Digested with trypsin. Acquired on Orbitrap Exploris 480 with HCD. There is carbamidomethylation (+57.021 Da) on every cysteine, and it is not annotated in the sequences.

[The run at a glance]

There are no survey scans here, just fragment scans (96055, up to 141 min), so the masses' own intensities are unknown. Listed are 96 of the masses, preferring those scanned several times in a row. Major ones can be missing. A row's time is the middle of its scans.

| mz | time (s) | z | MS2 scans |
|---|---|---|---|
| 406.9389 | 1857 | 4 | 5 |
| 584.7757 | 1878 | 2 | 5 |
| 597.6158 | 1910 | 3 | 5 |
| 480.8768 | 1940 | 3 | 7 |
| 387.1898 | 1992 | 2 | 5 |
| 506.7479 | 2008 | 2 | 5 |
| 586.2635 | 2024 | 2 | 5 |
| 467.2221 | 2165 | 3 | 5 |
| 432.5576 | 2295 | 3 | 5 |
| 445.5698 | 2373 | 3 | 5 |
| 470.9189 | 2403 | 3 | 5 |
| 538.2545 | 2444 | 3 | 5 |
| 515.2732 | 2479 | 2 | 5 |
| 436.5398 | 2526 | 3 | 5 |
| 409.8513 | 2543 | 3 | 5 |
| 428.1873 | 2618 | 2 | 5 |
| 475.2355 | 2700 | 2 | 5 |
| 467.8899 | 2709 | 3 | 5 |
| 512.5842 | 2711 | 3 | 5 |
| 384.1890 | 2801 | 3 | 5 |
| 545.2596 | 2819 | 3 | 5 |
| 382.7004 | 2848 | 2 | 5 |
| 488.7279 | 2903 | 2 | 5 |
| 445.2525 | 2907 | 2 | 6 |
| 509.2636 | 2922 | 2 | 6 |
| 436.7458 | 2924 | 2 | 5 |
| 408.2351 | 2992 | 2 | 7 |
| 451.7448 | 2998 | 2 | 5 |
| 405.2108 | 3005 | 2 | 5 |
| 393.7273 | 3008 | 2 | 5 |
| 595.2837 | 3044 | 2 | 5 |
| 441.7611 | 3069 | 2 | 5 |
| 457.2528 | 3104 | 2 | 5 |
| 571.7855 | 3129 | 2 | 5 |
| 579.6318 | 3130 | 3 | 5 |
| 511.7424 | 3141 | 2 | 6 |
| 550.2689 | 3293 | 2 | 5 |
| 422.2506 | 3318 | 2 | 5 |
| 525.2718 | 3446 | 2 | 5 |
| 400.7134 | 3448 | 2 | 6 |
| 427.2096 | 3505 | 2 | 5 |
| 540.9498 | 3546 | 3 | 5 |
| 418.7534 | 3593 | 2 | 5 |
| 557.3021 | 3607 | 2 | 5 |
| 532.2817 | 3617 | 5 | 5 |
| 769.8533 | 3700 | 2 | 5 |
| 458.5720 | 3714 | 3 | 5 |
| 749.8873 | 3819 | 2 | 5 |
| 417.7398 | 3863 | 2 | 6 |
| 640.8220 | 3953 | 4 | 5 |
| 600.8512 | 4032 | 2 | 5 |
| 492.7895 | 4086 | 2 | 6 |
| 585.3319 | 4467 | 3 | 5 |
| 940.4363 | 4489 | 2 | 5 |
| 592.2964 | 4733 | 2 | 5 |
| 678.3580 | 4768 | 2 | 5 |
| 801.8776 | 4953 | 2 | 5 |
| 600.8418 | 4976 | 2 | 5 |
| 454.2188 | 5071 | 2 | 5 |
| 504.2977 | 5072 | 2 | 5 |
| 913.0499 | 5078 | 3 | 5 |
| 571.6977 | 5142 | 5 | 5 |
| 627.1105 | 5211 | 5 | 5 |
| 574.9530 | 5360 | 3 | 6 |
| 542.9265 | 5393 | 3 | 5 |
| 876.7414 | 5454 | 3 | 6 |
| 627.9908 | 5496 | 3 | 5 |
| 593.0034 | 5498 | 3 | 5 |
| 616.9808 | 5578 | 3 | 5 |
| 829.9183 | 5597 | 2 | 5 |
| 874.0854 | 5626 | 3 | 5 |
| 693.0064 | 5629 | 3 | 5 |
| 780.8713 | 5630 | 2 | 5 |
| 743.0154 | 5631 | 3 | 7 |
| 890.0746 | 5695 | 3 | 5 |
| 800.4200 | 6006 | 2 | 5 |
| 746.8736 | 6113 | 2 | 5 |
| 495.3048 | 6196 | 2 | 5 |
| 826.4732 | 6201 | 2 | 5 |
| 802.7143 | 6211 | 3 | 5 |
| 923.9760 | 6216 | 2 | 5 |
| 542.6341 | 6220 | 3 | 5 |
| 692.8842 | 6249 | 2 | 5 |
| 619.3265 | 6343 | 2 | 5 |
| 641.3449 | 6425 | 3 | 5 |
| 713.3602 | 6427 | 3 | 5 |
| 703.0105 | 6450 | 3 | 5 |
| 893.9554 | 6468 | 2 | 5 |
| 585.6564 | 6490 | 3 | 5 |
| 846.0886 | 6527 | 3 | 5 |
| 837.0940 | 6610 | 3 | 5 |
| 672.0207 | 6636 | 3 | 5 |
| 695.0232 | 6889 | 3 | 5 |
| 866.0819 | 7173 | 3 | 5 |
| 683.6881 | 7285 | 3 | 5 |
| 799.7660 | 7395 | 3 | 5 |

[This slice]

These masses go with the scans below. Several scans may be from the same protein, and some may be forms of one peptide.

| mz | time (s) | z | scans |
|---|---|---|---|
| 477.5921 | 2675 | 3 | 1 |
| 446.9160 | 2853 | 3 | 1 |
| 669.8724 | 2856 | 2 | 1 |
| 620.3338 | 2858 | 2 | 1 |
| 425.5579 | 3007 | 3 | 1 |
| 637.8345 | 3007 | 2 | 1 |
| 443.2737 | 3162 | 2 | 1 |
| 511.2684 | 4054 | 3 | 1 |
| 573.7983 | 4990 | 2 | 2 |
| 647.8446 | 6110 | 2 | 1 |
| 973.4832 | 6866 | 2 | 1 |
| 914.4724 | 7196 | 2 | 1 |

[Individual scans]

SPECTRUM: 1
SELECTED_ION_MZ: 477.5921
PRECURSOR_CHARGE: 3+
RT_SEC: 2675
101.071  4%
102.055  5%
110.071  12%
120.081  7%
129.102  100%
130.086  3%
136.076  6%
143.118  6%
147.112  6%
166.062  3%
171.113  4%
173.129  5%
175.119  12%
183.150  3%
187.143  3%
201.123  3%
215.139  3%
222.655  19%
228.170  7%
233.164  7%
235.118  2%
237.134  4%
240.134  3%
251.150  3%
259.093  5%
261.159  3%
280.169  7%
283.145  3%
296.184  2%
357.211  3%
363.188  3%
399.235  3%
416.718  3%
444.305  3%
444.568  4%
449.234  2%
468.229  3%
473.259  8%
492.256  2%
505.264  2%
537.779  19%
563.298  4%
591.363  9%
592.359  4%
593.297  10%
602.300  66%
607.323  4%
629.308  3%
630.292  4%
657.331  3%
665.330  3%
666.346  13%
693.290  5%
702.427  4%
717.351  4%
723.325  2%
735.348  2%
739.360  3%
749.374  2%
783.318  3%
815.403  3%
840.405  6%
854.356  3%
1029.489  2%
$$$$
Assignments: {"y10^2": 602.300, "y9^2": 537.779, "y3^2": 222.655, "y11^2": 666.346, "y1": 175.119, "y10-18^2": 593.297, "y8^2": 473.259, "y4^2": 280.169, "b2": 228.170, "imm E": 102.055, "y11^3": 444.568, "b3": 357.211, "y3": 444.305, "y5-17": 657.331, "y7^2": 416.718, "y7-17": 815.403, "b4-17^2": 235.118}
Putative peptide: VKEEISADDLRR 99%
Source protein: Soluble pyridine nucleotide transhydrogenase (sthA, Q1MHK5, Rhizobium johnstonii)

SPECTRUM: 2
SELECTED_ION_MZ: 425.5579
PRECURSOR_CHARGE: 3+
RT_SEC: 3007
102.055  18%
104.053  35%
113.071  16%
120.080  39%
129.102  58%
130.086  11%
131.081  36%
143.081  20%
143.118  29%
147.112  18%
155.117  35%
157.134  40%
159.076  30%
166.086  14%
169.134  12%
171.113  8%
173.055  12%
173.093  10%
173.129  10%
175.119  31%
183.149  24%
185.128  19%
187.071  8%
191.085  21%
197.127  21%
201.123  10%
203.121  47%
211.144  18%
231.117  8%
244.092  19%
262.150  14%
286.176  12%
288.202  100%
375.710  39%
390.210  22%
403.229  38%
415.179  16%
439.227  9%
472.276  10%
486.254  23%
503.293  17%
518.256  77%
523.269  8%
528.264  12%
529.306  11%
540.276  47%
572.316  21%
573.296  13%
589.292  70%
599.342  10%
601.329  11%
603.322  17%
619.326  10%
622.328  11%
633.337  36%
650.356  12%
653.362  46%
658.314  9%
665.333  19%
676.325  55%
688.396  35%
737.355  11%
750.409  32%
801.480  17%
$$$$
Assignments: {"y2": 288.202, "y4": 518.256, "y5": 589.292, "y6": 676.325, "y3": 403.229, "y1": 175.119, "b4": 486.254, "b2-17": 211.144, "imm E": 102.055, "internal ADDL": 415.179, "b5": 599.342, "y6-18": 658.314}
Putative peptide: VKEEISADDLR 99%
Source protein: Soluble pyridine nucleotide transhydrogenase (sthA, Q1MHK5, Rhizobium johnstonii)
Likely also present: VPLTTYR (2+, m/z 425.24): b2 197.127, y3 439.227, y4 540.276, y5 653.362, y6 750.409

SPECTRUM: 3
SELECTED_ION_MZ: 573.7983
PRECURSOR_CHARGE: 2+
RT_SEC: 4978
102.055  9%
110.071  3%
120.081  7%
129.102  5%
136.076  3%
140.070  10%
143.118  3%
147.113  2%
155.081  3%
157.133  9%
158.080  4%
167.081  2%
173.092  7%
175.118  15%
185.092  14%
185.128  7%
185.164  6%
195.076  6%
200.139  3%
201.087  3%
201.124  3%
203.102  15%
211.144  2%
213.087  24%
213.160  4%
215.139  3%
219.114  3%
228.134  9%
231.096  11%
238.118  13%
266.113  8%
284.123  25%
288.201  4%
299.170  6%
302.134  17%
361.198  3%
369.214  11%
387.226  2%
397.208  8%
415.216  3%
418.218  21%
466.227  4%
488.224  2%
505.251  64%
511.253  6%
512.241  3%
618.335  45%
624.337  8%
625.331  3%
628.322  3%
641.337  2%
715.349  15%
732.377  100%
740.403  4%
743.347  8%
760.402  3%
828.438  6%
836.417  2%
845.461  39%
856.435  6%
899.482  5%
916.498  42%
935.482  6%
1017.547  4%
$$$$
Assignments: {"y6": 732.377, "y4": 505.251, "y5": 618.335, "y8": 916.498, "y7": 845.461, "b3-18": 284.123, "b2-18": 213.087, "y3": 418.218, "b3": 302.134, "a2": 203.102, "y1": 175.118, "y6-17": 715.349, "b2": 231.096, "internal LN": 228.134, "internal AL-28": 157.133, "a1": 102.055, "b6-18": 624.337, "b4-18": 397.208, "internal TA": 173.092, "internal AL": 185.128, "y7-17": 828.438, "internal ALN": 299.170, "b5-18": 511.253, "y9": 1017.547, "y2": 361.198, "b4": 415.216, "internal LN-28": 200.139, "internal TA-18": 155.081, "internal LS": 201.124, "a4": 387.226, "y4-17": 488.224}
Putative peptide: ETALNLSGWR 99%
Source protein: Soluble pyridine nucleotide transhydrogenase (sthA, Q1MHK5, Rhizobium johnstonii)

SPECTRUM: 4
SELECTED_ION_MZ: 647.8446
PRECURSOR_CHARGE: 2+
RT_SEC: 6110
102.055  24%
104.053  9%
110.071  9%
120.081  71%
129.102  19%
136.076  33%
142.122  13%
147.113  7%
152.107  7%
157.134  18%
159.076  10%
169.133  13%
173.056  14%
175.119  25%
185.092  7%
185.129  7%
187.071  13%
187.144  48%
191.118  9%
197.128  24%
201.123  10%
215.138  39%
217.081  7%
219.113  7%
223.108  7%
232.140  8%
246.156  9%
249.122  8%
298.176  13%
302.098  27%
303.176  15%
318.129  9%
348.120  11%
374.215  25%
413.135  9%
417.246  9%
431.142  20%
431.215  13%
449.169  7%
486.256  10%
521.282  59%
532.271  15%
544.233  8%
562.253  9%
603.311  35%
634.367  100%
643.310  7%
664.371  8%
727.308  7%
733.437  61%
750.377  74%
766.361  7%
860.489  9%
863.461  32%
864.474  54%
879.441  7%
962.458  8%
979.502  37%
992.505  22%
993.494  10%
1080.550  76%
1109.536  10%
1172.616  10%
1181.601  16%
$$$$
Assignments: {"y6": 634.367, "y10": 1080.550, "imm F": 120.081, "y7": 733.437, "y5": 521.282, "y8": 864.474, "a2": 187.144, "b2": 215.138, "y9": 979.502, "y1": 175.119, "y4": 374.215, "b2-18": 197.128, "b9": 992.505, "y11": 1181.601, "y10-17^2": 532.271, "y3": 303.176, "b4": 431.215, "b3-18": 298.176, "internal TDM": 348.120, "imm M": 104.053, "b5": 562.253, "internal FA-28": 191.118, "internal TTD": 318.129, "y2": 232.140, "internal FA": 219.113, "internal TD": 217.081, "b6-18": 643.310, "internal TTDM": 449.169}
Putative peptide: LTTDMVLFAAGR 99%
Source protein: Soluble pyridine nucleotide transhydrogenase (sthA, Q1MHK5, Rhizobium johnstonii)
Likely also present: DGEELFADIER (2+, m/z 647.30): b2 173.056, b3 302.098, y3 417.246, b4 431.142, y5 603.311, y6 750.377, y7 863.461

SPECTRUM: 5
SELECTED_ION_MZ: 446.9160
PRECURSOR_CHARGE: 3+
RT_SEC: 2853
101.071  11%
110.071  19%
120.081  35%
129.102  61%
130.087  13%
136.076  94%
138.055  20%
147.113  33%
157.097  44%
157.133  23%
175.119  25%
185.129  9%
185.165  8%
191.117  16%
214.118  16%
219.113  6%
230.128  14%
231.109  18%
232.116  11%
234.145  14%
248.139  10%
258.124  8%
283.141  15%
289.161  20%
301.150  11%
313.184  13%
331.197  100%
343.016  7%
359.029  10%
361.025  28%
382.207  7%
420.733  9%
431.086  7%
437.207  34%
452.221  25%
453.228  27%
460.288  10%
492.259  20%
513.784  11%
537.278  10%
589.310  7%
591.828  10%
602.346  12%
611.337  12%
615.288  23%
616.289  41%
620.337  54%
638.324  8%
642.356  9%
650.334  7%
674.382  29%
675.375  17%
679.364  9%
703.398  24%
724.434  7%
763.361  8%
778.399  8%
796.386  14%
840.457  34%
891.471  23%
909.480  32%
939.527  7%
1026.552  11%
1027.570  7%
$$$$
Assignments: {"y3": 331.197, "a2": 129.102, "y13^2": 620.337, "b2": 157.097, "y8": 840.457, "y1": 147.113, "y7": 703.398, "imm H": 110.071, "b3": 214.118, "y2": 234.145, "b4": 313.184, "y1-17": 130.087, "y6": 602.346, "y13-18^2": 611.337, "internal GGVS": 301.150, "y10": 1026.552, "y10^2": 513.784, "y12^2": 591.828, "y8^2": 420.733, "y9": 939.527, "b5-18": 382.207}
Putative peptide: VGGVSVHTGTIPSK 99%
Source protein: Soluble pyridine nucleotide transhydrogenase (sthA, Q1MHK5, Rhizobium johnstonii)

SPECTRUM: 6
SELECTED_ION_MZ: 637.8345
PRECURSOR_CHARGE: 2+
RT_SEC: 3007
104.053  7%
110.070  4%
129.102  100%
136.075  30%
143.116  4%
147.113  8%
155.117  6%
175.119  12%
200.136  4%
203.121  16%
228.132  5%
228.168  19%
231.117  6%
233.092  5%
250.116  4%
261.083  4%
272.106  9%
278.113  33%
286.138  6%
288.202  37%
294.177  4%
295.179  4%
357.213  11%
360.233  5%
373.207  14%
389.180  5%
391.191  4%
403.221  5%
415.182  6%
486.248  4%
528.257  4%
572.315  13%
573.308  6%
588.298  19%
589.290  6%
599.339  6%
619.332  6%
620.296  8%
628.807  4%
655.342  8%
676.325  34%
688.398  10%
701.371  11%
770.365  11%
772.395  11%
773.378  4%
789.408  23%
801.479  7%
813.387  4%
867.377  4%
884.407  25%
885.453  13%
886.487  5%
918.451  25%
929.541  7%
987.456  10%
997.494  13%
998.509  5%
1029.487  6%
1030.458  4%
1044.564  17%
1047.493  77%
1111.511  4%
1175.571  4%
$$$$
The same neutral mass as scan 2, in a different charge state and at about the same time. The peaks in common include that scan's b5, y1, y2, y5 and y6.
Assignments: {"y9": 1047.493, "y2": 288.202, "y6": 676.325, "y8": 918.451, "y7": 789.408, "y10^2": 588.298, "b2": 228.168, "y1": 175.119, "b3": 357.213, "b9": 987.456, "y9-18": 1029.487, "b5": 599.339, "y5": 589.290, "internal ADDL": 415.182, "y9-17": 1030.458}
Putative peptide: VKEEISADDLR 99%
Source protein: Soluble pyridine nucleotide transhydrogenase (sthA, Q1MHK5, Rhizobium johnstonii)

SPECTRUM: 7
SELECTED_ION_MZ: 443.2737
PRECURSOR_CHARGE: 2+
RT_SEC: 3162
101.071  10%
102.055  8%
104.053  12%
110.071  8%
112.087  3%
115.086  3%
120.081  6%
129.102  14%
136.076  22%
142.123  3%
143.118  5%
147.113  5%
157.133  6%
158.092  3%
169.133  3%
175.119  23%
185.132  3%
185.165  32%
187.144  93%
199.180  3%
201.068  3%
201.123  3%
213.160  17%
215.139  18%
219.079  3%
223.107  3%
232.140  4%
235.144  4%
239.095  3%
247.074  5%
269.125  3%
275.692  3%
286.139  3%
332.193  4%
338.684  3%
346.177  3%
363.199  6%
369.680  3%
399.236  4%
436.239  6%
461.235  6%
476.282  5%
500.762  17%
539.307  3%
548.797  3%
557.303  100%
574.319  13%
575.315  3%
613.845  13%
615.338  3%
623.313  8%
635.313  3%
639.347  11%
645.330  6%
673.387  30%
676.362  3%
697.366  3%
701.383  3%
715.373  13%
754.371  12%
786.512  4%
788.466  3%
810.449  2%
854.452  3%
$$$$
Assignments: {"a2": 185.165, "y6": 673.387, "b2": 213.160, "y1-18": 129.102, "y5": 574.319, "imm Q": 101.071, "imm E": 102.055, "y4": 461.235, "y1": 147.113, "y3": 332.193}
Putative peptide: VLVIEQGK 98%
Source protein: Soluble pyridine nucleotide transhydrogenase (sthA, Q1MHK5, Rhizobium johnstonii)
Likely also present: MDYISTR (2+, m/z 443.21): y1 175.119, b2 247.074, y3 363.199, y4 476.282, y5 639.347, y6 754.371

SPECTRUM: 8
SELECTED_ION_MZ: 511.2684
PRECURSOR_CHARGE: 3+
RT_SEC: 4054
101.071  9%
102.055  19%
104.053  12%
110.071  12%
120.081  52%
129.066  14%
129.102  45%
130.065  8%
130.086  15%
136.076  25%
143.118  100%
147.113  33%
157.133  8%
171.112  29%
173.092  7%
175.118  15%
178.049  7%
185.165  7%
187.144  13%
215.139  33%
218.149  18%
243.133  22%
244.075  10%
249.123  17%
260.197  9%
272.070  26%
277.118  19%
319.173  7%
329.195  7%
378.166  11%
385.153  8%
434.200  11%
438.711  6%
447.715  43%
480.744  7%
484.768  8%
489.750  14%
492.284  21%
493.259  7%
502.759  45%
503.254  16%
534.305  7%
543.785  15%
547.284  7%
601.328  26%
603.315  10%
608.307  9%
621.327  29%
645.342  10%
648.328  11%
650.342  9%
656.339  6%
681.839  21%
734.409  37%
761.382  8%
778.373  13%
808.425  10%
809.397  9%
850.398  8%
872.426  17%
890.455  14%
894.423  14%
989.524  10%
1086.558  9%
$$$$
Assignments: {"a2": 215.139, "b2": 243.133, "imm E": 102.055, "y1": 175.118, "y8": 890.455, "y4": 434.200, "y6": 648.328, "y12^2": 645.342, "y9": 989.524, "b9^2": 493.259, "y5": 547.284, "y3": 319.173}
Putative peptide: LEN(deam)GKVELTLDSGR 85%
Source protein: Soluble pyridine nucleotide transhydrogenase (sthA, Q1MHK5, Rhizobium johnstonii)

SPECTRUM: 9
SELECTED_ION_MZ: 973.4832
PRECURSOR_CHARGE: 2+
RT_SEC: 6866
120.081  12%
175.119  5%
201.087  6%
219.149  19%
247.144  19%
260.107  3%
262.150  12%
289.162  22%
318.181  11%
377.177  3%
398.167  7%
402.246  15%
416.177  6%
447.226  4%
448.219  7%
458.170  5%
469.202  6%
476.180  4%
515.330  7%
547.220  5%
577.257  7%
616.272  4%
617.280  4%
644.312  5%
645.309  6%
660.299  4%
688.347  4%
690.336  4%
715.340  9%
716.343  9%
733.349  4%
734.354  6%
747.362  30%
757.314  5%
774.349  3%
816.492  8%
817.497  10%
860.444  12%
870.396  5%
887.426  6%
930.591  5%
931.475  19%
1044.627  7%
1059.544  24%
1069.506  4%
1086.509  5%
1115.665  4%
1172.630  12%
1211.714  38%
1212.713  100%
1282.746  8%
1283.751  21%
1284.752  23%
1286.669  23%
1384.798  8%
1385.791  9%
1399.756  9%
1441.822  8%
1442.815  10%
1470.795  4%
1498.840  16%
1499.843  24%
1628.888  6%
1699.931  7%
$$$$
Assignments: {"y7": 747.362, "y10": 1059.544, "y12": 1286.669, "y9": 931.475, "y2": 262.150, "y8": 860.444, "y11": 1172.630, "y13": 1399.756, "y4": 448.219, "y5": 577.257, "b9": 887.426, "b8-17": 757.314, "b6": 547.220, "b11": 1086.509, "b9-17": 870.396, "b5-18": 458.170, "y1": 175.119, "y14": 1470.795, "b7": 660.299, "b11-17": 1069.506, "y6": 690.336, "b5": 476.180, "b3": 260.107, "y3": 377.177, "b8": 774.349}
Putative peptide: MGATDALNLQAIGLEADSR 99%
Source protein: Soluble pyridine nucleotide transhydrogenase (sthA, Q1MHK5, Rhizobium johnstonii)
Likely also present: FVAEGGTAPANLSTLIIGGR (2+, m/z 972.53): b2 247.144, y3 289.162, b3 318.181, y4 402.246, b4 447.226, y5 515.330, b8 733.349, y8 816.492, y12 1211.714, y13 1282.746

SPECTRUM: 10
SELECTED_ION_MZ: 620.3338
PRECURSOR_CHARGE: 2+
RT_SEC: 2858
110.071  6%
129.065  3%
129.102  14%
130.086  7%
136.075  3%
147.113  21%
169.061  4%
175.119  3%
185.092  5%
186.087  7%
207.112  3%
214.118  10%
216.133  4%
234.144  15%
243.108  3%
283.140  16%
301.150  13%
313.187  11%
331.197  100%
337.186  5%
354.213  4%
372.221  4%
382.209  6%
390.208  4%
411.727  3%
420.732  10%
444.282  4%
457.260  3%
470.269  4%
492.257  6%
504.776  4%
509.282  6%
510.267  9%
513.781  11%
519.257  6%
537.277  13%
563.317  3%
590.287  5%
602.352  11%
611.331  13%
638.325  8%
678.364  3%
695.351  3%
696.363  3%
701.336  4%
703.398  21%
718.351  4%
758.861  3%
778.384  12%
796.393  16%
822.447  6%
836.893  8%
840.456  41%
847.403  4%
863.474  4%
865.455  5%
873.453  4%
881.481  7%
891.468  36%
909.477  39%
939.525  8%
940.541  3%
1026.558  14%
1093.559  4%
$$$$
Relative to scan 5, the neutral mass is about 99.07 Da lighter. Recurring here: that scan's y3, y6, y7, y8, y8^2, y9, y10 and y10^2. Moved by the same mass: scan 5's b4 to 214.118 (b3 here).
Assignments: {"y3": 331.197, "y8": 840.456, "b10": 909.477, "b10-18": 891.468, "y7": 703.398, "y1": 147.113, "b4-18": 283.140, "b9": 796.393, "y2": 234.144, "y1-18": 129.102, "y10": 1026.558, "b6": 537.277, "prec-18^2": 611.331, "b4": 301.150, "b9-18": 778.384, "y10^2": 513.781, "y6": 602.352, "y3-18": 313.187, "y8^2": 420.732, "b3": 214.118, "y9": 939.525, "b7": 638.325, "a10": 881.481, "y1-17": 130.086, "imm H": 110.071, "a6": 509.282, "y8-18": 822.447, "b5-18": 382.209, "internal PS": 185.092, "y2-18": 216.133, "y10-18^2": 504.776, "y4": 444.282, "b12": 1093.559, "y9^2": 470.269, "y11^2": 563.317, "b8": 695.351, "y8-18^2": 411.727}
Putative peptide: GGVSVHTGTIPSK 99%
Source protein: Soluble pyridine nucleotide transhydrogenase (sthA, Q1MHK5, Rhizobium johnstonii)

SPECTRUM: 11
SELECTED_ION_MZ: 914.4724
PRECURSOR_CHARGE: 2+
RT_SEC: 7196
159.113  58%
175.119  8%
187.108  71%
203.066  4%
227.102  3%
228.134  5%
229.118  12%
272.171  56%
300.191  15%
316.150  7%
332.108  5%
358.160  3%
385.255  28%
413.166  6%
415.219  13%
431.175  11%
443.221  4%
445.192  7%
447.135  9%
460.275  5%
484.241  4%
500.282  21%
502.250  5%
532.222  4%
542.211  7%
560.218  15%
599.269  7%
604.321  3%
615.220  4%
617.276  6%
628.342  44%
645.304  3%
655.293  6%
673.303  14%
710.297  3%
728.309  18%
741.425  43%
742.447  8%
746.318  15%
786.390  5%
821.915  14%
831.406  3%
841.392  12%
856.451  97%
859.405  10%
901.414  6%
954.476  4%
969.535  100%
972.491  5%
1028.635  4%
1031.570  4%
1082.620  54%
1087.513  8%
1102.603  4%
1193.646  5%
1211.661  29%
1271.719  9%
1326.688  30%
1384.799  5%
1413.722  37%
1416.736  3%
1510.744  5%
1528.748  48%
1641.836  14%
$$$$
Assignments: {"y8": 969.535, "y7": 856.451, "b2": 187.108, "a2": 159.113, "y2": 272.171, "y9": 1082.620, "y13": 1528.748, "y5": 628.342, "y6": 741.425, "y12": 1413.722, "y11": 1326.688, "y10": 1211.661, "y3": 385.255, "y4": 500.282, "b7-18": 728.309, "b7": 746.318, "b3": 300.191, "y14": 1641.836, "b4": 415.219, "b8-18": 841.392, "internal LD": 229.118, "internal LDSD": 431.175, "b8": 859.405, "internal DSDE": 447.135, "y1": 175.119, "b10": 1087.513, "internal LDS": 316.150, "b6-18": 599.269, "internal SDEL": 445.192, "b6": 617.276, "internal SDE": 332.108, "y13-18": 1510.744, "b9": 972.491, "b5": 502.250, "y10-18": 1193.646, "b9-18": 954.476, "b5-18": 484.241, "internal DS": 203.066, "a8": 831.406, "internal DEL": 358.160}
Putative peptide: SVLDSDELLDIQDLPR 99%
Source protein: Soluble pyridine nucleotide transhydrogenase (sthA, Q1MHK5, Rhizobium johnstonii)
Likely also present: LNSQINELTQLLALEK (2+, m/z 914.02): b2 228.134, y4 460.275, y9 1028.635, y11 1271.719, y12 1384.799

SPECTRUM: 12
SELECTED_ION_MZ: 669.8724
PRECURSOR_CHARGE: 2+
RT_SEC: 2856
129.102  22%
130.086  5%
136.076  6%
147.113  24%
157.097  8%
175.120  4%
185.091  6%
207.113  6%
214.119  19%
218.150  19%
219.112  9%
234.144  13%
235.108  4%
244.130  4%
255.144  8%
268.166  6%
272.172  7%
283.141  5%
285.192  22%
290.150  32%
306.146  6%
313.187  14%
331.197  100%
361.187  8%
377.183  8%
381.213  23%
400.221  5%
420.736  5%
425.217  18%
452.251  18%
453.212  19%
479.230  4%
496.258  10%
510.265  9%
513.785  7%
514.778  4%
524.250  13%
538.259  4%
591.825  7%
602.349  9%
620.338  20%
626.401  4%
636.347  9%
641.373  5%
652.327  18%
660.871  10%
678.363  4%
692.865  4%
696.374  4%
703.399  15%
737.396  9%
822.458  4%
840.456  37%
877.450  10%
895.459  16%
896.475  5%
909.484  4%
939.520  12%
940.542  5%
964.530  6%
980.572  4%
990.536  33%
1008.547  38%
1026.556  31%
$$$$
The same neutral mass as scan 5, at another charge and at about the same time. The peaks in common include scan 5's y7, y8, y8^2, y9, y10, y10^2, y12^2 and y13^2.
Assignments: {"y3": 331.197, "b11": 1008.547, "y8": 840.456, "b11-18": 990.536, "y10": 1026.556, "y1": 147.113, "a4": 285.192, "a2": 129.102, "y13^2": 620.338, "b3": 214.119, "internal SVHT": 425.217, "b10": 895.459, "y7": 703.399, "b4": 313.187, "y2": 234.144, "y9": 939.520, "prec-18^2": 660.871, "b10-18": 877.450, "b7": 636.347, "y6": 602.349, "b8": 737.396, "b2": 157.097, "y10^2": 513.785, "y12^2": 591.825, "internal PS": 185.091, "y1-17": 130.086, "b5": 400.221, "y8^2": 420.736, "internal GVS": 244.130}
Putative peptide: VGGVSVHTGTIPSK 99%
Source protein: Soluble pyridine nucleotide transhydrogenase (sthA, Q1MHK5, Rhizobium johnstonii)

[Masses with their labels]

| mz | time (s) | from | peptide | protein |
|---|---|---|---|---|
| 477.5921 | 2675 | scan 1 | VKEEISADDLRR | sthA |
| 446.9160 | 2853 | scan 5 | VGGVSVHTGTIPSK | sthA |
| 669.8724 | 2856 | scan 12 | VGGVSVHTGTIPSK | sthA |
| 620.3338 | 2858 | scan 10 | GGVSVHTGTIPSK | sthA |
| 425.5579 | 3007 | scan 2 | VKEEISADDLR | sthA |
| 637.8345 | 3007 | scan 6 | VKEEISADDLR | sthA |
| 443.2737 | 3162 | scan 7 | VLVIEQGK | sthA |
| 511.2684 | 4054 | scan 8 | LEN(deam)GKVELTLDSGR | sthA |
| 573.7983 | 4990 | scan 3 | ETALNLSGWR | sthA |
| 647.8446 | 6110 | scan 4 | LTTDMVLFAAGR | sthA |
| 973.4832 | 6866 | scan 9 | MGATDALNLQAIGLEADSR | sthA |
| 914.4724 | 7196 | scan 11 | SVLDSDELLDIQDLPR | sthA |

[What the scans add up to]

- Scans 1, 2, 3, 4, 5, 6, 7, 8, 9, 10, 11 and 12: 10 peptides of Soluble pyridine nucleotide transhydrogenase (sthA, Q1MHK5, Rhizobium johnstonii). These scans cover residues 29-36, 38-51, 55-64, 75-86, 160-175, 244-257 and 259-289 of its 468 residues.